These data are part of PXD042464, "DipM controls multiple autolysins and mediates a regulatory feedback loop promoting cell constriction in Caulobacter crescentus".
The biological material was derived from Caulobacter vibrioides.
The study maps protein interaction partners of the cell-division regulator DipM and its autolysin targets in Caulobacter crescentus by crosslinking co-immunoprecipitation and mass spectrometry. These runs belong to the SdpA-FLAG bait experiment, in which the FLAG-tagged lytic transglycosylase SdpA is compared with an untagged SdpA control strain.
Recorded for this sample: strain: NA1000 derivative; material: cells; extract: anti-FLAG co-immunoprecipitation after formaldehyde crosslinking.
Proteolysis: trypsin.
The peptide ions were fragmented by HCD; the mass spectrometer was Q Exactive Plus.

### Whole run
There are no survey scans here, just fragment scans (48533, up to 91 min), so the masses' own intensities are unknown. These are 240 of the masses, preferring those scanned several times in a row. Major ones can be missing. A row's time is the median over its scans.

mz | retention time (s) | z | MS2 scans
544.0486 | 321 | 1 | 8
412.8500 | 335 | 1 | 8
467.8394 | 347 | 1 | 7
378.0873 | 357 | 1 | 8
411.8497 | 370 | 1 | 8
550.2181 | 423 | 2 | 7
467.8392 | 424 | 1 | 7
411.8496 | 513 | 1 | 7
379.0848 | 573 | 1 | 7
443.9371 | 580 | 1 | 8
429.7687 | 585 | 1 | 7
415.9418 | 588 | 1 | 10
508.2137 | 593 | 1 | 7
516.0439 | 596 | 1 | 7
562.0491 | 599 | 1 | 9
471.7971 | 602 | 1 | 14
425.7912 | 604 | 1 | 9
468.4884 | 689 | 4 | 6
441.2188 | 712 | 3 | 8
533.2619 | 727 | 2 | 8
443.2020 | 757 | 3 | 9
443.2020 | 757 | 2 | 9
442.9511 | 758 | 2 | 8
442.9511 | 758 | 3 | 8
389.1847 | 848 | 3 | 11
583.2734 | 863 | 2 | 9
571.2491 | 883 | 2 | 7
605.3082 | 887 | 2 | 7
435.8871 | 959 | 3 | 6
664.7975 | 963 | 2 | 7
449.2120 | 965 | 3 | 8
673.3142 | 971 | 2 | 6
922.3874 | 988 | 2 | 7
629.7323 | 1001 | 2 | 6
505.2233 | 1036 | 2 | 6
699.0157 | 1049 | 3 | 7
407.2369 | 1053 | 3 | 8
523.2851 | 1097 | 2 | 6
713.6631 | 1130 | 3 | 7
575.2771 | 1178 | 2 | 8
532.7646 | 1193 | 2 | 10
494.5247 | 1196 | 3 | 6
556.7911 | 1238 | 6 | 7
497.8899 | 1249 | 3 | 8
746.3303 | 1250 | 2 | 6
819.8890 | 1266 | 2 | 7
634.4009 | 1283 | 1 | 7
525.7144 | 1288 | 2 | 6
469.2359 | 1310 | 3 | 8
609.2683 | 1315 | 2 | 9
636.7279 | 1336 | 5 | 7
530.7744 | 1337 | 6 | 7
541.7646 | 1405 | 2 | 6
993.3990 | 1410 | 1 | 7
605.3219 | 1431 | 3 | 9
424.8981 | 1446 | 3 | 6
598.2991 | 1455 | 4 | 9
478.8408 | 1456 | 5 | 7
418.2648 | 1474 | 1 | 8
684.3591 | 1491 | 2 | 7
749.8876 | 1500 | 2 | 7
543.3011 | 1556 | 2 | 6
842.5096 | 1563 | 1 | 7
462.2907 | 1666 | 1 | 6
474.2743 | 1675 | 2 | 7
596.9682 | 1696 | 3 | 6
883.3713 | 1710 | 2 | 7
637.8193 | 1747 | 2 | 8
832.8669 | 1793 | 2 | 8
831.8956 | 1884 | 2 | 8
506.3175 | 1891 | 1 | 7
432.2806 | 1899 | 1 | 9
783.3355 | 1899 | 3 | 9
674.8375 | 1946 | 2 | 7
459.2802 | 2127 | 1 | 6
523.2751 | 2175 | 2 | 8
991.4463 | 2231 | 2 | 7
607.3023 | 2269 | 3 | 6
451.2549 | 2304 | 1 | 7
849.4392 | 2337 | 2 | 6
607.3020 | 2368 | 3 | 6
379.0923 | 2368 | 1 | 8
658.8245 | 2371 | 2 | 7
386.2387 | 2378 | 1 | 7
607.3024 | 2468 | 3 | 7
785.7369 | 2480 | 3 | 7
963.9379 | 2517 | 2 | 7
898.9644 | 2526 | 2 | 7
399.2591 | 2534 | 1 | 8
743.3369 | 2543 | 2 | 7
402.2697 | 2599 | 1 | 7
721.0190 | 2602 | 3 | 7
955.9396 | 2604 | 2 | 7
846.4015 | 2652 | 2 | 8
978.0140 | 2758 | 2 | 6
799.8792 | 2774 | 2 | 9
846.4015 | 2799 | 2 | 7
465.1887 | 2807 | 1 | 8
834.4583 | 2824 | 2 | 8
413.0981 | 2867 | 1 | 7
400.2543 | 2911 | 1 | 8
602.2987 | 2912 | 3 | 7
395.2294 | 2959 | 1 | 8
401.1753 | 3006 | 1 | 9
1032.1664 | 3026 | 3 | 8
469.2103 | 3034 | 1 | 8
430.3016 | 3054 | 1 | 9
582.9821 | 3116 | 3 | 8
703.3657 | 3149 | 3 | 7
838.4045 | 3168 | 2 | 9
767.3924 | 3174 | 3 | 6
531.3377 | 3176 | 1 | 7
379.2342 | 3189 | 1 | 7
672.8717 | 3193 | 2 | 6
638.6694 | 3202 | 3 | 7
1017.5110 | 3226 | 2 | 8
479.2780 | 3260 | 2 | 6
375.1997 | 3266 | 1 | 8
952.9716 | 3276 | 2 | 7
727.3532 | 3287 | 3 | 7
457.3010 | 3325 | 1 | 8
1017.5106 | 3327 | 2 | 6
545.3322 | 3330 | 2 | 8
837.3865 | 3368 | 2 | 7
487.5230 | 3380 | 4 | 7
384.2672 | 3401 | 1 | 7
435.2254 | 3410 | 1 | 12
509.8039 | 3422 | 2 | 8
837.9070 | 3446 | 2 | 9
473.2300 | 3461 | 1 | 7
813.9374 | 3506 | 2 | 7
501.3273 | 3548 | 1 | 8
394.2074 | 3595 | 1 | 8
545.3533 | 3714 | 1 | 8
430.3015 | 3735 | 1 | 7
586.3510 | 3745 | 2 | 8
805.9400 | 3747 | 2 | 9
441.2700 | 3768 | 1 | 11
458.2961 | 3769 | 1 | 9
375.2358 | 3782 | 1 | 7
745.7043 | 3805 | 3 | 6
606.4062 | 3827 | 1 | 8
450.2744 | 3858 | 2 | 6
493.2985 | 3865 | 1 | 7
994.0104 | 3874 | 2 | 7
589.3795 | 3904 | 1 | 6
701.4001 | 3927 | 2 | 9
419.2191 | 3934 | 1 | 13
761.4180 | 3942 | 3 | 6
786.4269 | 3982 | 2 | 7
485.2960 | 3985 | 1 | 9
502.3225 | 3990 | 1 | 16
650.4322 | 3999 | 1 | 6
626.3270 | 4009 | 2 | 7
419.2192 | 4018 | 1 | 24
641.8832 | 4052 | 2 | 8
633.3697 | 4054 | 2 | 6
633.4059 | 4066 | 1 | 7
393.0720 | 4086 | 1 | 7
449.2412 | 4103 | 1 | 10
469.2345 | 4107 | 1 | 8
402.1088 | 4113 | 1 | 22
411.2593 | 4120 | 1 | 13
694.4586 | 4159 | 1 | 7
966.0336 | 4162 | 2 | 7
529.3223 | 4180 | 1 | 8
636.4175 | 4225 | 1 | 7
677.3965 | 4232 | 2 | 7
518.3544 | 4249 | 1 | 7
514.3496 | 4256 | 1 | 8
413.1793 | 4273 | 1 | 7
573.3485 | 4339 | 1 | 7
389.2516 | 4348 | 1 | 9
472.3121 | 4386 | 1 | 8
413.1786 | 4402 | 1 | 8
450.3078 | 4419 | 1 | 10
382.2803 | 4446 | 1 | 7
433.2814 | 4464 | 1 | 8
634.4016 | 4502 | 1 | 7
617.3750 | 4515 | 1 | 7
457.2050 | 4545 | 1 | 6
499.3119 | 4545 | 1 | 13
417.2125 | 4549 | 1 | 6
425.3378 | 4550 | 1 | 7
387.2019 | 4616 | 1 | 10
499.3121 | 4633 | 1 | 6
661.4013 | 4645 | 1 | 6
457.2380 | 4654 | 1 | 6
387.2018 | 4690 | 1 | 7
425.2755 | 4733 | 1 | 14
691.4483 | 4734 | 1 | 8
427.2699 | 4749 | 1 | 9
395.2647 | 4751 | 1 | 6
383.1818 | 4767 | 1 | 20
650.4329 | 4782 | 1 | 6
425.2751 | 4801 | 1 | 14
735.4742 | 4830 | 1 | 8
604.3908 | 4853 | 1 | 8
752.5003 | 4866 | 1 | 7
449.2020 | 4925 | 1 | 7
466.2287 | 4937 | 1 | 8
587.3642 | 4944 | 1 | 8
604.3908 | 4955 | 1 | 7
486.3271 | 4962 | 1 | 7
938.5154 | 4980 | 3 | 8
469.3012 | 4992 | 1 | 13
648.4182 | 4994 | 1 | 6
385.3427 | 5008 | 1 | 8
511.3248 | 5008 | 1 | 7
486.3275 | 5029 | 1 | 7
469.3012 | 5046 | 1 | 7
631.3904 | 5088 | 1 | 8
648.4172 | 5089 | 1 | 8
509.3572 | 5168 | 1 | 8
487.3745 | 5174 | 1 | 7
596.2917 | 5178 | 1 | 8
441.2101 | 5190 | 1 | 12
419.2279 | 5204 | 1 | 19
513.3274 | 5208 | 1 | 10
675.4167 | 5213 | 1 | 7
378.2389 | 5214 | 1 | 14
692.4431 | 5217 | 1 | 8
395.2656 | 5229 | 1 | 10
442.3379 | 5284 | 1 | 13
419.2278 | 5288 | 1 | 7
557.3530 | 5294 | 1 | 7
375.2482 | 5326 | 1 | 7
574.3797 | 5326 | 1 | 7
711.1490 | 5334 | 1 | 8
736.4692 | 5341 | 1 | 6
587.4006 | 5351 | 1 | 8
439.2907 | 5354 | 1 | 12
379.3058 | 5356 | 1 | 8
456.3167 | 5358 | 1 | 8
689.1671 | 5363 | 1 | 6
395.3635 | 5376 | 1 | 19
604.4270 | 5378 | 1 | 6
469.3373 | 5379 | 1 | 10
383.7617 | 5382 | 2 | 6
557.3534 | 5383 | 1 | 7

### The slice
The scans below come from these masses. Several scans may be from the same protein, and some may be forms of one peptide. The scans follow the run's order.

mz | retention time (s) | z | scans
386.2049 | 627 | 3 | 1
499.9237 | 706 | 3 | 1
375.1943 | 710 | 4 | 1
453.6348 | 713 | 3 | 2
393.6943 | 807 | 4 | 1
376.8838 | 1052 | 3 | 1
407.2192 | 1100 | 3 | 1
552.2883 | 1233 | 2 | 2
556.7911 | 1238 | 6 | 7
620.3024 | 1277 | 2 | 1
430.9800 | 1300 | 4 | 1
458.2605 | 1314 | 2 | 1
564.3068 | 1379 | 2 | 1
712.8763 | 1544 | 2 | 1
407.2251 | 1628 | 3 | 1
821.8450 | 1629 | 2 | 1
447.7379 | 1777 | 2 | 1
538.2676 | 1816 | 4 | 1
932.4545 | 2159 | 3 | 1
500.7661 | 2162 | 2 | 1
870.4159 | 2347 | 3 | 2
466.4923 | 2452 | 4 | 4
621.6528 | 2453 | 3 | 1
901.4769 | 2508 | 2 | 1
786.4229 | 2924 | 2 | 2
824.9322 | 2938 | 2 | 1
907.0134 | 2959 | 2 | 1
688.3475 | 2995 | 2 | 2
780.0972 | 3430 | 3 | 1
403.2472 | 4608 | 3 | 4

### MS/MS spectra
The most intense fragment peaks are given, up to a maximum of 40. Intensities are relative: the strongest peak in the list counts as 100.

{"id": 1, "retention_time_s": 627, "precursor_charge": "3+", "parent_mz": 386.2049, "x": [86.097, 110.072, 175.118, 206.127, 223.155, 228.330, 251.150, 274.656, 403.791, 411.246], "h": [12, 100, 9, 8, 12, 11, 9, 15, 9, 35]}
Candidate: HLSGDVHHVR
Chance of being right: 90%
Source protein: phosphoenolpyruvate--protein phosphotransferase (ptsP, A0A0H3C823)
Ion assignments:
  175.118 y1
  411.246 y3
  206.127 y3++
  274.656 y4++
  251.150 b2
  223.155 a2
  86.097 L/I immonium
  110.072 H immonium

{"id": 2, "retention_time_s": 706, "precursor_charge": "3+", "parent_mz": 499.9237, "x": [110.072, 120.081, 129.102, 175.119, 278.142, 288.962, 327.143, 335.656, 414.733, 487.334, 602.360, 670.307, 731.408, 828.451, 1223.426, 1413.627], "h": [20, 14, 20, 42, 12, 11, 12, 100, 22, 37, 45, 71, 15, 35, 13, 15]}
Candidate: FRHNDPEDLAKR
Chance of being right: 99%
Source protein: Serine palmitoyltransferase (spt, A0A0H3C7E9)
Ion assignments:
  175.119 y1
  487.334 y4
  602.360 y5
  731.408 y6
  828.451 y7
  414.733 y7++
  278.142 b4++
  670.307 b5
  335.656 b5++
  327.143 b5-NH3++
  110.072 H immonium
  120.081 F immonium

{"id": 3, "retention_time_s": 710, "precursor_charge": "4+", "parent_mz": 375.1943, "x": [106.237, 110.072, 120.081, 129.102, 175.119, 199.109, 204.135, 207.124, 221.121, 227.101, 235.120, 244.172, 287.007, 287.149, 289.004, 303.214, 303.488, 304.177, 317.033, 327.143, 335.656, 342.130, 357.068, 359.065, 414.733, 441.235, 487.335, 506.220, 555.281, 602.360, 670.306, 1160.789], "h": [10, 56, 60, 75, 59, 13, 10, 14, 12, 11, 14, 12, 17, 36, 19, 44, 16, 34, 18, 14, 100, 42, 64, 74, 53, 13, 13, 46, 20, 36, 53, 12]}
Same neutral mass as scan 2, at another charge and at about the same time. Shared peaks include scan 2's b5, b5++, y1, y4, y5 and y7++.
Candidate: FRHNDPEDLAKR
Chance of being right: 99%
Source protein: Serine palmitoyltransferase (spt, A0A0H3C7E9)
Ion assignments:
  175.119 y1
  303.214 y2
  487.335 y4
  244.172 y4++
  602.360 y5
  414.733 y7++
  304.177 b2
  441.235 b3
  221.121 b3++
  555.281 b4
  670.306 b5
  335.656 b5++
  506.220 b8++
  287.149 b2-NH3
  327.143 b5-NH3++
  199.109 internal PE-CO
  227.101 internal PE
  342.130 internal DPE
  110.072 H immonium
  120.081 F immonium

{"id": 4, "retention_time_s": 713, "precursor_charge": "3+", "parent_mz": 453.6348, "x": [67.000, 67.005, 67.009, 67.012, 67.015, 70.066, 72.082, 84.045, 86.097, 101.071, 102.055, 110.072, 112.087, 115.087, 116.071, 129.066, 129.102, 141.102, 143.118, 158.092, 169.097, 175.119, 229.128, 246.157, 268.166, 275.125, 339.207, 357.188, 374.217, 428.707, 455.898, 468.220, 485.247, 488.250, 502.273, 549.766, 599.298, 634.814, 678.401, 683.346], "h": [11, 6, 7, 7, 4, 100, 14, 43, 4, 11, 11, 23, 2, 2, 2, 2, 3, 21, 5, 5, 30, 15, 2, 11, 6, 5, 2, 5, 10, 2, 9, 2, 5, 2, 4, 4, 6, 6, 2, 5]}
Candidate: no peptide assigned

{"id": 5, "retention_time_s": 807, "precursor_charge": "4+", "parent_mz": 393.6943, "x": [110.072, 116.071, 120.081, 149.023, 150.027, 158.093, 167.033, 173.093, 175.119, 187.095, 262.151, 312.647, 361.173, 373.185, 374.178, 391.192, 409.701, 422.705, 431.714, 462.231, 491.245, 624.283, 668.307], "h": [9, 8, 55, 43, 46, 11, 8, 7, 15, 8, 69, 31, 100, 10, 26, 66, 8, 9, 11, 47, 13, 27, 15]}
Candidate: TGDRHTPPFTAESR
Chance of being right: 90%
Source protein: DUF1353 domain-containing protein (CCNA_00582, A0A0H3C5T5)
Ion assignments:
  175.119 y1
  262.151 y2
  391.192 y3
  462.231 y4
  668.307 b6
  431.714 b8++
  158.093 y1-NH3
  373.185 y3-H2O
  187.095 y3-H2O++
  374.178 b7-H2O++
  422.705 b8-H2O++
  173.093 internal TA
  110.072 H immonium
  120.081 F immonium

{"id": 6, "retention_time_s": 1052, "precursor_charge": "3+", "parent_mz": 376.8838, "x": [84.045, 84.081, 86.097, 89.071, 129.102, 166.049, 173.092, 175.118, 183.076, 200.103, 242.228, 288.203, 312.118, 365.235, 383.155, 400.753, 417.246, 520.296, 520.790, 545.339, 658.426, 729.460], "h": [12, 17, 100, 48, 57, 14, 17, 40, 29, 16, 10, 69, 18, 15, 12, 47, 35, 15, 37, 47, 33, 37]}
Candidate: AQEAALKELR
Chance of being right: 99%
Source protein: RND family efflux transporter, MFP subunit (CCNA_03300, A0A0H3CC02)
Ion assignments:
  175.118 y1
  288.203 y2
  417.246 y3
  545.339 y4
  658.426 y5
  729.460 y6
  365.235 y6++
  400.753 y7++
  200.103 b2
  520.296 y9-H2O++
  520.790 y9-NH3++
  183.076 b2-NH3
  312.118 b3-NH3
  383.155 b4-NH3
  84.045 E-H2O immonium
  84.081 K-NH3 immonium
  86.097 L/I immonium

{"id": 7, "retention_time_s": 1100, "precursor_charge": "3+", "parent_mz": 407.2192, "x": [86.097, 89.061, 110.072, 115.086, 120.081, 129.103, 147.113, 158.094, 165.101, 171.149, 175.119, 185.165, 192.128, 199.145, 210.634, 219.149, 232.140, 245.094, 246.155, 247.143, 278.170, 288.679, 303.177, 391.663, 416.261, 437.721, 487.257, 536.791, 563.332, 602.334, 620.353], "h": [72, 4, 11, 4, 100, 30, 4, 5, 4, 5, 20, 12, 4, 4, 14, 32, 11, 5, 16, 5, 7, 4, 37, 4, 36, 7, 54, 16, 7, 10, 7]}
Candidate: FVVVERDEAR
Chance of being right: 99%
Source protein: Potassium channel protein (CCNA_01688, A0A0H3CA15)
Ion assignments:
  175.119 y1
  246.155 y2
  437.721 y7++
  487.257 y8++
  536.791 y9++
  247.143 b2
  158.094 y1-NH3
  219.149 a2
  171.149 internal VV-CO
  199.145 internal VV
  120.081 F immonium
Further peaks fit a co-eluting peptide: KKPM[Oxidation]VGFIAGR (3+, m/z 407.24): y2 232.140, y3 303.177, y4 416.261, y5 563.332, y6 620.353

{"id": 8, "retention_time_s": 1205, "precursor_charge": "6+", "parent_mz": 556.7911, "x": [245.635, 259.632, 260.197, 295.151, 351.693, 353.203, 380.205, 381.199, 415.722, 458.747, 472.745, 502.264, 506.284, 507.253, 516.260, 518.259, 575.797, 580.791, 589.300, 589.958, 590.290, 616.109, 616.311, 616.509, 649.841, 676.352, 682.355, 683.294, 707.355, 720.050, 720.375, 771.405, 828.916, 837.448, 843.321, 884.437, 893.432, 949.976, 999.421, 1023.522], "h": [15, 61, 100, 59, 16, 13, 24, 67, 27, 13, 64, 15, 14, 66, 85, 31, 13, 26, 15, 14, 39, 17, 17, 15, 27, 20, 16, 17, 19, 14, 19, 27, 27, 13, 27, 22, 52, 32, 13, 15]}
Candidate: not identified

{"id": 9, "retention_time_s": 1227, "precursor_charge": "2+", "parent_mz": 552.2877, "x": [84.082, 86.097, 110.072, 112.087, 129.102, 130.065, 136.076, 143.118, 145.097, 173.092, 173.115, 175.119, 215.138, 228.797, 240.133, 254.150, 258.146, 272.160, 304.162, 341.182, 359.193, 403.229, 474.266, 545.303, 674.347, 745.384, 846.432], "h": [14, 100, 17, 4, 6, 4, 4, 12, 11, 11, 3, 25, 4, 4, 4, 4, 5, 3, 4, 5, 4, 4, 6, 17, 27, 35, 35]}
Candidate: SGLTAEAAVER
Chance of being right: 99%
Source protein: phosphoenolpyruvate--protein phosphotransferase (ptsP, A0A0H3C823)
Ion assignments:
  175.119 y1
  304.162 y2
  403.229 y3
  474.266 y4
  545.303 y5
  674.347 y6
  745.384 y7
  846.432 y8
  258.146 b3
  359.193 b4
  240.133 b3-H2O
  341.182 b4-H2O
  145.097 internal TA-CO
  173.092 internal TA
  215.138 internal LT
  254.150 internal GLT-H2O
  272.160 internal GLT
  86.097 L/I immonium
  112.087 R-NH3 immonium

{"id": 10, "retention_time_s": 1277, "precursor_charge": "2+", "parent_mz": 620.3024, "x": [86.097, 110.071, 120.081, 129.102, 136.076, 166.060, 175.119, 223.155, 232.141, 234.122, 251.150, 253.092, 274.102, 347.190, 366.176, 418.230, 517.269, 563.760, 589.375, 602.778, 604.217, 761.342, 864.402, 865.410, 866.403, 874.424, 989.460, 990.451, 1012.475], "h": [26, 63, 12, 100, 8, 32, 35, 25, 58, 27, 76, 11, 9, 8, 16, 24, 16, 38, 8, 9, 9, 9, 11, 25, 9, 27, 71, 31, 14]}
Candidate: LHDLEDLNDR
Chance of being right: 99%
Source protein: phosphoenolpyruvate--protein phosphotransferase (ptsP, A0A0H3C823)
Ion assignments:
  175.119 y1
  517.269 y4
  761.342 y6
  874.424 y7
  989.460 y8
  563.760 y9++
  251.150 b2
  366.176 b3
  223.155 a2
  253.092 internal HD
  86.097 L/I immonium
  110.071 H immonium

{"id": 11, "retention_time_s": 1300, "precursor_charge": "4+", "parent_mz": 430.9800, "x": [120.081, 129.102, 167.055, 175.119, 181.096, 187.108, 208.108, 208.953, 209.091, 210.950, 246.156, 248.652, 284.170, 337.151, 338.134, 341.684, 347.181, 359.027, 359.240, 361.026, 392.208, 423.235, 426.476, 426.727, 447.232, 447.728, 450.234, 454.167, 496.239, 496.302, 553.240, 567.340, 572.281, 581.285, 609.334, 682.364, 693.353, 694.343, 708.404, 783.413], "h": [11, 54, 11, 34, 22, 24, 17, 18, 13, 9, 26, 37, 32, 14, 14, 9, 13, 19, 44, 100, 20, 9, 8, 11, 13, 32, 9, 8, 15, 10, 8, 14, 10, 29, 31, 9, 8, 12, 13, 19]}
Candidate: QPELKDVQTDAHLAR
Chance of being right: 99%
Source protein: Succinate dehydrogenase flavoprotein subunit (CCNA_03642, A0A0H3CCQ9)
Ion assignments:
  175.119 y1
  246.156 y2
  359.240 y3
  496.302 y4
  248.652 y4++
  567.340 y5
  284.170 y5++
  682.364 y6
  341.684 y6++
  783.413 y7
  392.208 y7++
  447.232 y8-H2O++
  447.728 y8-NH3++
  208.108 b2-H2O
  209.091 b2-NH3
  337.151 b3-H2O
  338.134 b3-NH3
  450.234 b4-H2O
  693.353 b6-H2O
  694.343 b6-NH3
  347.181 b6-H2O++
  426.476 precursor-H2O++++
  426.727 precursor-NH3++++

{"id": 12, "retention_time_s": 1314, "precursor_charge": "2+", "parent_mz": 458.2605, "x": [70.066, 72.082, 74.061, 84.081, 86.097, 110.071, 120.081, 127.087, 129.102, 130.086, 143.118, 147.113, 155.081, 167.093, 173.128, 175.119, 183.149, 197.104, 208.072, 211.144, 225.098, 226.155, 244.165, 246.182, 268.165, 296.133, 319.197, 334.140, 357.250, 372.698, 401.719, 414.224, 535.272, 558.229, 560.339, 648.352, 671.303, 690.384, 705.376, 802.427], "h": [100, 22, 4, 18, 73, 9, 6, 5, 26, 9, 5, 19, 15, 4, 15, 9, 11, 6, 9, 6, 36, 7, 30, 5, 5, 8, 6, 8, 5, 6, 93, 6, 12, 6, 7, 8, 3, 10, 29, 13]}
Candidate: LPGISETAK
Chance of being right: 99%
Source protein: Succinate dehydrogenase flavoprotein subunit (CCNA_03642, A0A0H3CCQ9)
Ion assignments:
  147.113 y1
  319.197 y3
  535.272 y5
  648.352 y6
  705.376 y7
  802.427 y8
  401.719 y8++
  211.144 b2
  268.165 b3
  129.102 y1-H2O
  130.086 y1-NH3
  183.149 a2
  127.087 internal PG-CO
  155.081 internal PG
  70.066 P immonium
  74.061 T immonium
  84.081 K-NH3 immonium
  86.097 L/I immonium
Further peaks fit a co-eluting peptide: SHAFDLPK (2+, m/z 457.74): b2 225.098, y2 244.165, b3 296.133, y3 357.250, b5 558.229, y6 690.384

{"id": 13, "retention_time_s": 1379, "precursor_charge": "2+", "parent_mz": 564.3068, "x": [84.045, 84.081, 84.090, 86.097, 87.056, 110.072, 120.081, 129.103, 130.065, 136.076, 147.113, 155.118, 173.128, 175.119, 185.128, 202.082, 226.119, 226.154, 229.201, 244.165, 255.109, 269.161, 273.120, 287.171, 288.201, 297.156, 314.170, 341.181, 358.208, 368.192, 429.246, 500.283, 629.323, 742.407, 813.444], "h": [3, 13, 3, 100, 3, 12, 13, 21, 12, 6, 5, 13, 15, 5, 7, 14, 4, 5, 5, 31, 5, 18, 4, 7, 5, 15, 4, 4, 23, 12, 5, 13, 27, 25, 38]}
Candidate: GGSIALEAANPK
Chance of being right: 99%
Source protein: LexA repressor (lexA, Q9A724)
Ion assignments:
  147.113 y1
  244.165 y2
  358.208 y3
  429.246 y4
  500.283 y5
  629.323 y6
  742.407 y7
  813.444 y8
  202.082 b3
  129.103 y1-H2O
  226.154 y2-H2O
  341.181 y3-NH3
  297.156 b4-H2O
  368.192 b5-H2O
  87.056 a2
  185.128 internal IA
  314.170 internal ALE
  84.045 E-H2O immonium
  84.081 K-NH3 immonium
  86.097 L/I immonium

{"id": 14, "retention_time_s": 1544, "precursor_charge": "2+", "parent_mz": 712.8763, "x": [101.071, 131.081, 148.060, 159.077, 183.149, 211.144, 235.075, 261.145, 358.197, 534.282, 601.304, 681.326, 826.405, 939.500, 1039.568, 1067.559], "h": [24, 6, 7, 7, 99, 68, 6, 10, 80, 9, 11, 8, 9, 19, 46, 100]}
Candidate: SAQSARPQLQPIE
Chance of being right: 99%
Source protein: Cell division protein FtsZ (ftsZ, B8H080)
Ion assignments:
  148.060 y1
  261.145 y2
  358.197 y3
  159.077 b2
  601.304 b6
  939.500 b9
  1067.559 b10
  534.282 b10++
  681.326 b7-NH3
  131.081 a2
  1039.568 a10
  183.149 internal PI-CO
  211.144 internal PI
  101.071 Q immonium

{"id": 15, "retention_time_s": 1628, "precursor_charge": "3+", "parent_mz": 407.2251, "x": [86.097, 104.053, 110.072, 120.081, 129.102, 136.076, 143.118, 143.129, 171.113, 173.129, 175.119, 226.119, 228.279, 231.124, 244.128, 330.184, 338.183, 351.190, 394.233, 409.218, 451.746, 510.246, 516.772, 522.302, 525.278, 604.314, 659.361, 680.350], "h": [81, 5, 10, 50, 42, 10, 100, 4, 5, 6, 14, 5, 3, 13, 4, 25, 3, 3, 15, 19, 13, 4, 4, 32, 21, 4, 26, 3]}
Candidate: GLFDKHLAYR
Chance of being right: 99%
Source protein: Serine palmitoyltransferase (spt, A0A0H3C7E9)
Ion assignments:
  175.119 y1
  338.183 y2
  409.218 y3
  522.302 y4
  659.361 y5
  330.184 y5++
  394.233 y6++
  451.746 y7++
  525.278 y8++
  171.113 b2
  516.772 y8-NH3++
  680.350 b6-H2O
  143.118 a2
  244.128 internal DK
  86.097 L/I immonium
  110.072 H immonium
  120.081 F immonium
  136.076 Y immonium

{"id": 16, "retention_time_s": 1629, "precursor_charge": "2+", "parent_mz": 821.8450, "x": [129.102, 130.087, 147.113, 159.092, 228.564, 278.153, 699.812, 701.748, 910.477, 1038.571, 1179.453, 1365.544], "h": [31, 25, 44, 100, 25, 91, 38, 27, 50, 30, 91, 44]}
Candidate: EDFSDRNDAEWMK
Chance of being right: 90%
Source protein: Succinate dehydrogenase flavoprotein subunit (CCNA_03642, A0A0H3CCQ9)
Ion assignments:
  147.113 y1
  278.153 y2
  699.812 y11++
  1179.453 b10
  1365.544 b11
  129.102 y1-H2O
  130.087 y1-NH3
  159.092 W immonium

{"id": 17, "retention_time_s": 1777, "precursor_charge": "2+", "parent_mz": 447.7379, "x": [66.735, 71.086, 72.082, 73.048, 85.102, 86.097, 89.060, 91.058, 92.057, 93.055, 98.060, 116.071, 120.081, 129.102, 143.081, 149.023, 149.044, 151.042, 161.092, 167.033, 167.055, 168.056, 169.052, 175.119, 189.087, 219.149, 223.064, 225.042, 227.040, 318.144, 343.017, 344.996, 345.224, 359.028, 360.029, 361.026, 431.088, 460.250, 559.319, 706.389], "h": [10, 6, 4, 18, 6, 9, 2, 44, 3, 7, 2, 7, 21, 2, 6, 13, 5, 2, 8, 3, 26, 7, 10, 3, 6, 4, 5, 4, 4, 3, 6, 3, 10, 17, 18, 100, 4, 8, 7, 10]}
Candidate: STFVDGLR
Chance of being right: 99%
Source protein: Acetylglutamate kinase (argB, B8GYF5)
Ion assignments:
  175.119 y1
  345.224 y3
  460.250 y4
  559.319 y5
  706.389 y6
  189.087 b2
  318.144 b3-H2O
  161.092 a2
  72.082 V immonium
  86.097 L/I immonium
  120.081 F immonium

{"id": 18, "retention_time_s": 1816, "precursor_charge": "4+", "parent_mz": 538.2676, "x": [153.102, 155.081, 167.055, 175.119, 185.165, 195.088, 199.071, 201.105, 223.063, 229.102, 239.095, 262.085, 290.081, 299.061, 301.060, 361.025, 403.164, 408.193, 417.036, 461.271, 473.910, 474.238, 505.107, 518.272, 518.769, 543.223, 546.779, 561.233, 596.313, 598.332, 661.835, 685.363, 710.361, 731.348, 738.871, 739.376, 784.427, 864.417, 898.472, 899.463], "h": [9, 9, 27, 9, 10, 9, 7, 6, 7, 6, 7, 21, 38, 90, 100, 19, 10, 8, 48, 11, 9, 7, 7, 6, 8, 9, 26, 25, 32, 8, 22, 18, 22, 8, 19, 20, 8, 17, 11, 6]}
Candidate: C[Carbamidomethyl]ELTGIGPMVGHNVSHSNIK
Chance of being right: 99%
Source protein: Large ribosomal subunit protein bL28 (rpmB, B8H0R5)
Ion assignments:
  461.271 y4
  598.332 y5
  685.363 y6
  784.427 y7
  898.472 y8
  518.272 y9++
  546.779 y10++
  596.313 y11++
  661.835 y12++
  710.361 y13++
  473.910 y13+++
  738.871 y14++
  290.081 b2
  403.164 b3
  561.233 b5
  543.223 b5-H2O
  262.085 a2
  155.081 internal GP
  195.088 internal GH
  201.105 internal PM-CO
  229.102 internal PM
  518.769 y9++ M+1
  739.376 y14++ M+1

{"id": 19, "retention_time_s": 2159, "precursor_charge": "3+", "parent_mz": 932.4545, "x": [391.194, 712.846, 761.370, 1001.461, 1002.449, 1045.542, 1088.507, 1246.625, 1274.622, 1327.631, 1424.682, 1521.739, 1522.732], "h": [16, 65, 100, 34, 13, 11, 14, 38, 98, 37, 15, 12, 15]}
Candidate: GAFRPQVFEGGGAPPPAASPAAAANDSRE
Chance of being right: 90%
Source protein: LexA repressor (lexA, Q9A724)
Ion assignments:
  391.194 y3
  1001.461 y10
  1088.507 y11
  1327.631 y14
  1424.682 y15
  712.846 y15++
  1521.739 y16
  761.370 y16++
  1274.622 b13
  1246.625 b27++
  1522.732 y16 M+1

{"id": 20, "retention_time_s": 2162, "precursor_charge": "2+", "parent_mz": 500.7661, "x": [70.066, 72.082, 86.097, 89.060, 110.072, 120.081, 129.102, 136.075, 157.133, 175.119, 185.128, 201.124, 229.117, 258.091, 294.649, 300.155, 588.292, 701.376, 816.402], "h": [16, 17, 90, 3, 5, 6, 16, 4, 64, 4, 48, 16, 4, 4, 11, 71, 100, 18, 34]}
Candidate: ALDIPC[Carbamidomethyl]VGR
Chance of being right: 99%
Source protein: phosphoenolpyruvate--protein phosphotransferase (ptsP, A0A0H3C823)
Ion assignments:
  175.119 y1
  588.292 y5
  294.649 y5++
  701.376 y6
  816.402 y7
  185.128 b2
  300.155 b3
  157.133 a2
  201.124 internal LD-CO
  229.117 internal LD
  258.091 internal PC[Carbamidomethyl]
  70.066 P immonium
  72.082 V immonium
  86.097 L/I immonium

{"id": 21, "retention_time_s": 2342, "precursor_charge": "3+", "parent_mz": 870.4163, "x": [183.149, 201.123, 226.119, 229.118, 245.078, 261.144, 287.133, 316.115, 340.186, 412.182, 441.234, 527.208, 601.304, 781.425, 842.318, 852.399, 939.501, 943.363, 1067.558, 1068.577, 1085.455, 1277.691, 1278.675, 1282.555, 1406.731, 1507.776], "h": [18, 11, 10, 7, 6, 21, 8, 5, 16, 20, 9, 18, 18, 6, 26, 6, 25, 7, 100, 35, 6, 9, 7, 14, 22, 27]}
Against scan 14, the neutral mass is about 1184.49 Da heavier. Recurring here: scan 14's b6, b9, b10 and y2.
Candidate: SAQSARPQLQPIETPQADDAEDLE
Chance of being right: 90%
Source protein: Cell division protein FtsZ (ftsZ, B8H080)
Ion assignments:
  261.144 y2
  287.133 b3
  601.304 b6
  939.501 b9
  1067.558 b10
  1277.691 b12
  1406.731 b13
  1507.776 b14
  201.123 internal DL-CO
  226.119 internal PQ
  229.118 internal DL
  245.078 internal ED
  316.115 internal DAE
  340.186 internal PIE
  412.182 internal PQAD
  441.234 internal PIET
  527.208 internal PQADD

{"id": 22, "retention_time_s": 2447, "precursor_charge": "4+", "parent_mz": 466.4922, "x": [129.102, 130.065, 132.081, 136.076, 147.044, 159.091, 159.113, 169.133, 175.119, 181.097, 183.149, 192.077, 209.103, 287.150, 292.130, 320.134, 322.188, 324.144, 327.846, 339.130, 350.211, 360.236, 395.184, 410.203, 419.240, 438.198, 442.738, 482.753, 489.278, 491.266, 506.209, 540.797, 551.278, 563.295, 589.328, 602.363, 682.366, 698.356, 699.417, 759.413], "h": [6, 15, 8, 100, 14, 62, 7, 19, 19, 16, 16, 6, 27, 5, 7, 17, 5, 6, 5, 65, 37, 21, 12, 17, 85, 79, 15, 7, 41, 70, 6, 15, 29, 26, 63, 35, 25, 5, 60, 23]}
Candidate: YQAHWPVPPRPDFRP
Chance of being right: 99%
Source protein: DUF1353 domain-containing protein (CCNA_00582, A0A0H3C5T5)
Ion assignments:
  419.240 y3
  442.738 y7++
  491.266 y8++
  327.846 y8+++
  540.797 y9++
  589.328 y10++
  682.366 y11++
  292.130 b2
  482.753 y8-NH3++
  209.103 internal AH
  324.144 internal HW
  395.184 internal AHW
  563.295 internal PPRPD
  136.076 Y immonium
  159.091 W immonium

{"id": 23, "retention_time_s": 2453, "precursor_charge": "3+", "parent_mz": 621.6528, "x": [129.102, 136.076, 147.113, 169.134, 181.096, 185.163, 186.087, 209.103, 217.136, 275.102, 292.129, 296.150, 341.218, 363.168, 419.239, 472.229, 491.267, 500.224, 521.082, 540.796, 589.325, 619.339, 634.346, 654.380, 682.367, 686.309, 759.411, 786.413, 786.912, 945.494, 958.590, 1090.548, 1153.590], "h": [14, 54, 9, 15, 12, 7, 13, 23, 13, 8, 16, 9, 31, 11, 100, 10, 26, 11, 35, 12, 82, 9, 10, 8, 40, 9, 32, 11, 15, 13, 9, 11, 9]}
Same neutral mass as scan 22, at another charge and at about the same time. The peaks in common include that scan's b2, y3, y8++, y9++, y10++ and y11++.
Candidate: YQAHWPVPPRPDFRP
Chance of being right: 99%
Source protein: DUF1353 domain-containing protein (CCNA_00582, A0A0H3C5T5)
Ion assignments:
  419.239 y3
  491.267 y8++
  540.796 y9++
  589.325 y10++
  682.367 y11++
  786.413 y13++
  292.129 b2
  363.168 b3
  500.224 b4
  686.309 b5
  275.102 b2-NH3
  472.229 a4
  209.103 internal AH
  136.076 Y immonium
  786.912 y13++ M+1

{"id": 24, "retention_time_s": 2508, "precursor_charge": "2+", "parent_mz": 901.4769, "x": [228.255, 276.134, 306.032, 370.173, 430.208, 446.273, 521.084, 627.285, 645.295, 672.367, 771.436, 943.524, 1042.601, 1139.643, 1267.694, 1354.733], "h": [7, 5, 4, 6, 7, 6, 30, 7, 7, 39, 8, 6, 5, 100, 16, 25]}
Candidate: ATFGASGAPVTAVPESAIR
Chance of being right: 90%
Source protein: RND family efflux transporter, MFP subunit (CCNA_03300, A0A0H3CC02)
Ion assignments:
  446.273 y4
  672.367 y6
  771.436 y7
  943.524 y9
  1139.643 y11
  1267.694 y13
  1354.733 y14
  430.208 b5-H2O
  645.295 b8-H2O
  276.134 internal FGA

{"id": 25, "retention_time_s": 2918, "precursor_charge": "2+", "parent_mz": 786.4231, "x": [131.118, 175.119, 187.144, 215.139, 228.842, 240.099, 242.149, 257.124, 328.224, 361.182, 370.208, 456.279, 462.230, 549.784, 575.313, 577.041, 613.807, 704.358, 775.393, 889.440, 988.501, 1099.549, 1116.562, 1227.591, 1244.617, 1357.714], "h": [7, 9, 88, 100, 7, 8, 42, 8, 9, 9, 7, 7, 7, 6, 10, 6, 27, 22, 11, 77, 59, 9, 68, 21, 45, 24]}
Candidate: TIIQQVNAELTGER
Chance of being right: 99%
Source protein: OmpH-like outer membrane protein (CCNA_01991, A0A0H3C992)
Ion assignments:
  175.119 y1
  361.182 y3
  462.230 y4
  575.313 y5
  704.358 y6
  775.393 y7
  889.440 y8
  988.501 y9
  1116.562 y10
  1244.617 y11
  1357.714 y12
  215.139 b2
  328.224 b3
  456.279 b4
  1099.549 y10-NH3
  549.784 y10-H2O++
  1227.591 y11-NH3
  613.807 y11-H2O++
  187.144 a2
  242.149 internal IQ
  257.124 internal QQ
  370.208 internal IQQ

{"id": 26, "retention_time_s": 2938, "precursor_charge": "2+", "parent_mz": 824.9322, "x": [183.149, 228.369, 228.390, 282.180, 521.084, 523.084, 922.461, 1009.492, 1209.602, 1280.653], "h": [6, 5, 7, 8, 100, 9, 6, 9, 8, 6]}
Candidate: SAPIASLSAVEVDYAR
Chance of being right: 90%
Source protein: Maltose/maltodextrin transport ATP-binding protein malK (malK, A0A0H3C9U1)
Ion assignments:
  922.461 y8
  1009.492 y9
  1209.602 y11
  1280.653 y12

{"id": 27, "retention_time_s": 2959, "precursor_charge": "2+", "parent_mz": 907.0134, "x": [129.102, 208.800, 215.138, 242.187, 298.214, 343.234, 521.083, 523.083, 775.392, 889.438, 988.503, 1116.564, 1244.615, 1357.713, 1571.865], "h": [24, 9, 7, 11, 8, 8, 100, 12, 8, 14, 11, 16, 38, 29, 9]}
Against scan 25, the neutral mass is about 241.18 Da heavier. Recurring here: scan 25's y7, y8, y9, y10, y11 and y12.
Candidate: LKTIIQQVNAELTGER
Chance of being right: 99%
Source protein: OmpH-like outer membrane protein (CCNA_01991, A0A0H3C992)
Ion assignments:
  775.392 y7
  889.438 y8
  988.503 y9
  1116.564 y10
  1244.615 y11
  1357.713 y12
  1571.865 y14
  242.187 b2
  343.234 b3
  215.138 internal TI

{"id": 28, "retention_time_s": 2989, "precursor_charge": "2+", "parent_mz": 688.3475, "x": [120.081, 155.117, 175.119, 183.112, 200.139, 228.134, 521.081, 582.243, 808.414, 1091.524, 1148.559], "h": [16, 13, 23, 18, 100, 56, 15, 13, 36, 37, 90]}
Candidate: NLGPADLLEYDR
Chance of being right: 90%
Source protein: phosphoenolpyruvate--protein phosphotransferase (ptsP, A0A0H3C823)
Ion assignments:
  175.119 y1
  582.243 y4
  808.414 y6
  1091.524 y9
  1148.559 y10
  228.134 b2
  200.139 a2

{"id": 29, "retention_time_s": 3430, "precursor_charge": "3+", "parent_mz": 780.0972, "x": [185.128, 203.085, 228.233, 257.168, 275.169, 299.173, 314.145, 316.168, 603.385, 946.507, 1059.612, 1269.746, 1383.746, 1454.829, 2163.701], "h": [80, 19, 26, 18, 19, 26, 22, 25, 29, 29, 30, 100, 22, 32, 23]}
Candidate: ALMAAQNAIANPLLDEVSLKGAK
Chance of being right: 90%
Source protein: Cell division protein FtsZ (ftsZ, B8H080)
Ion assignments:
  275.169 y3
  603.385 y6
  946.507 y9
  1059.612 y10
  1269.746 y12
  1454.829 y14
  185.128 b2
  316.168 b3
  203.085 internal MA
  299.173 internal NAI
  314.145 internal AQN

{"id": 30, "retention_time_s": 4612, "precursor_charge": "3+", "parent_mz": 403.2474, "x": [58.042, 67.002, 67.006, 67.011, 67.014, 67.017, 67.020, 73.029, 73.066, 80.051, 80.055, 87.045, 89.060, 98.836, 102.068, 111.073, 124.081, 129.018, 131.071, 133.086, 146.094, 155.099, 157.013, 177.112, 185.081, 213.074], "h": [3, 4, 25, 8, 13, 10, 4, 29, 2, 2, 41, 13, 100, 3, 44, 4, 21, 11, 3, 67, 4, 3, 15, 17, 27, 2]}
Candidate: unassigned

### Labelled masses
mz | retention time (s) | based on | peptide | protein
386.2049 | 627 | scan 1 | HLSGDVHHVR | ptsP
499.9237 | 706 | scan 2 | FRHNDPEDLAKR | spt
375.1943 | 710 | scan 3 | FRHNDPEDLAKR | spt
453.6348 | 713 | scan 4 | unassigned | -
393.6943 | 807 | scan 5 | TGDRHTPPFTAESR | DUF1353 domain-containing protein (A0A0H3C5T5)
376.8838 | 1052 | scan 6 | AQEAALKELR | RND family efflux transporter, MFP subunit (A0A0H3CC02)
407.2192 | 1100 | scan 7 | FVVVERDEAR | Potassium channel protein (A0A0H3CA15)
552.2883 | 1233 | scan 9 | SGLTAEAAVER | ptsP
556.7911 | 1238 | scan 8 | unassigned | -
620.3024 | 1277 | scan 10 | LHDLEDLNDR | ptsP
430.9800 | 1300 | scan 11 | QPELKDVQTDAHLAR | Succinate dehydrogenase flavoprotein subunit (A0A0H3CCQ9)
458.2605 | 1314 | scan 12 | LPGISETAK | Succinate dehydrogenase flavoprotein subunit (A0A0H3CCQ9)
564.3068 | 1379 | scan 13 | GGSIALEAANPK | lexA
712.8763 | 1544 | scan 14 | SAQSARPQLQPIE | ftsZ
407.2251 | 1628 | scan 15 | GLFDKHLAYR | spt
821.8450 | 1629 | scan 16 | EDFSDRNDAEWMK | Succinate dehydrogenase flavoprotein subunit (A0A0H3CCQ9)
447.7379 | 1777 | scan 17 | STFVDGLR | argB
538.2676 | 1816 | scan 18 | C[Carbamidomethyl]ELTGIGPMVGHNVSHSNIK | rpmB
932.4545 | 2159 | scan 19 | GAFRPQVFEGGGAPPPAASPAAAANDSRE | lexA
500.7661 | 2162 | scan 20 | ALDIPC[Carbamidomethyl]VGR | ptsP
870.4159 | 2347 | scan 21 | SAQSARPQLQPIETPQADDAEDLE | ftsZ
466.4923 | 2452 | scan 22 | YQAHWPVPPRPDFRP | DUF1353 domain-containing protein (A0A0H3C5T5)
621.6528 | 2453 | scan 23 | YQAHWPVPPRPDFRP | DUF1353 domain-containing protein (A0A0H3C5T5)
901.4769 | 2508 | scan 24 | ATFGASGAPVTAVPESAIR | RND family efflux transporter, MFP subunit (A0A0H3CC02)
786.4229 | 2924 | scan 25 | TIIQQVNAELTGER | OmpH-like outer membrane protein (A0A0H3C992)
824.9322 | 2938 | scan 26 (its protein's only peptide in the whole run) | SAPIASLSAVEVDYAR | malK (rests on one peptide)
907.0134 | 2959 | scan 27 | LKTIIQQVNAELTGER | OmpH-like outer membrane protein (A0A0H3C992)
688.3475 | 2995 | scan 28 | NLGPADLLEYDR | ptsP
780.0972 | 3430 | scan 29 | ALMAAQNAIANPLLDEVSLKGAK | ftsZ
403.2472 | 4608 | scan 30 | unassigned | -

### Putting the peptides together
- Scans 1, 9, 10, 20 and 28: 5 peptides of phosphoenolpyruvate--protein phosphotransferase (ptsP, A0A0H3C823). These scans cover residues 276-286, 307-316, 320-329, 341-352 and 375-383 of its 754 residues.
- Scans 2, 3 and 15: 2 peptides of Serine palmitoyltransferase (spt, A0A0H3C7E9). These scans cover residues 2-11 and 154-165 of its 404 residues.
- Scans 5, 22 and 23: 2 peptides of DUF1353 domain-containing protein (CCNA_00582, A0A0H3C5T5). These scans cover residues 157-185 of its 185 residues.
- Scans 6 and 24: 2 peptides of RND family efflux transporter, MFP subunit (CCNA_03300, A0A0H3CC02). These scans cover residues 165-174 and 285-303 of its 369 residues.
- Scans 11, 12 and 16: 3 peptides of Succinate dehydrogenase flavoprotein subunit (CCNA_03642, A0A0H3CCQ9). These scans cover residues 328-336, 430-444 and 544-556 of its 595 residues.
- Scans 13 and 19: 2 peptides of LexA repressor (lexA, Q9A724). These scans cover residues 83-111 and 198-209 of its 234 residues.
- Scans 14, 21 and 29: 3 peptides of Cell division protein FtsZ (ftsZ, B8H080). These scans cover residues 240-262 and 475-498 of its 508 residues.
- Scans 25 and 27: 2 peptides of OmpH-like outer membrane protein (CCNA_01991, A0A0H3C992). These scans cover residues 67-82 of its 212 residues.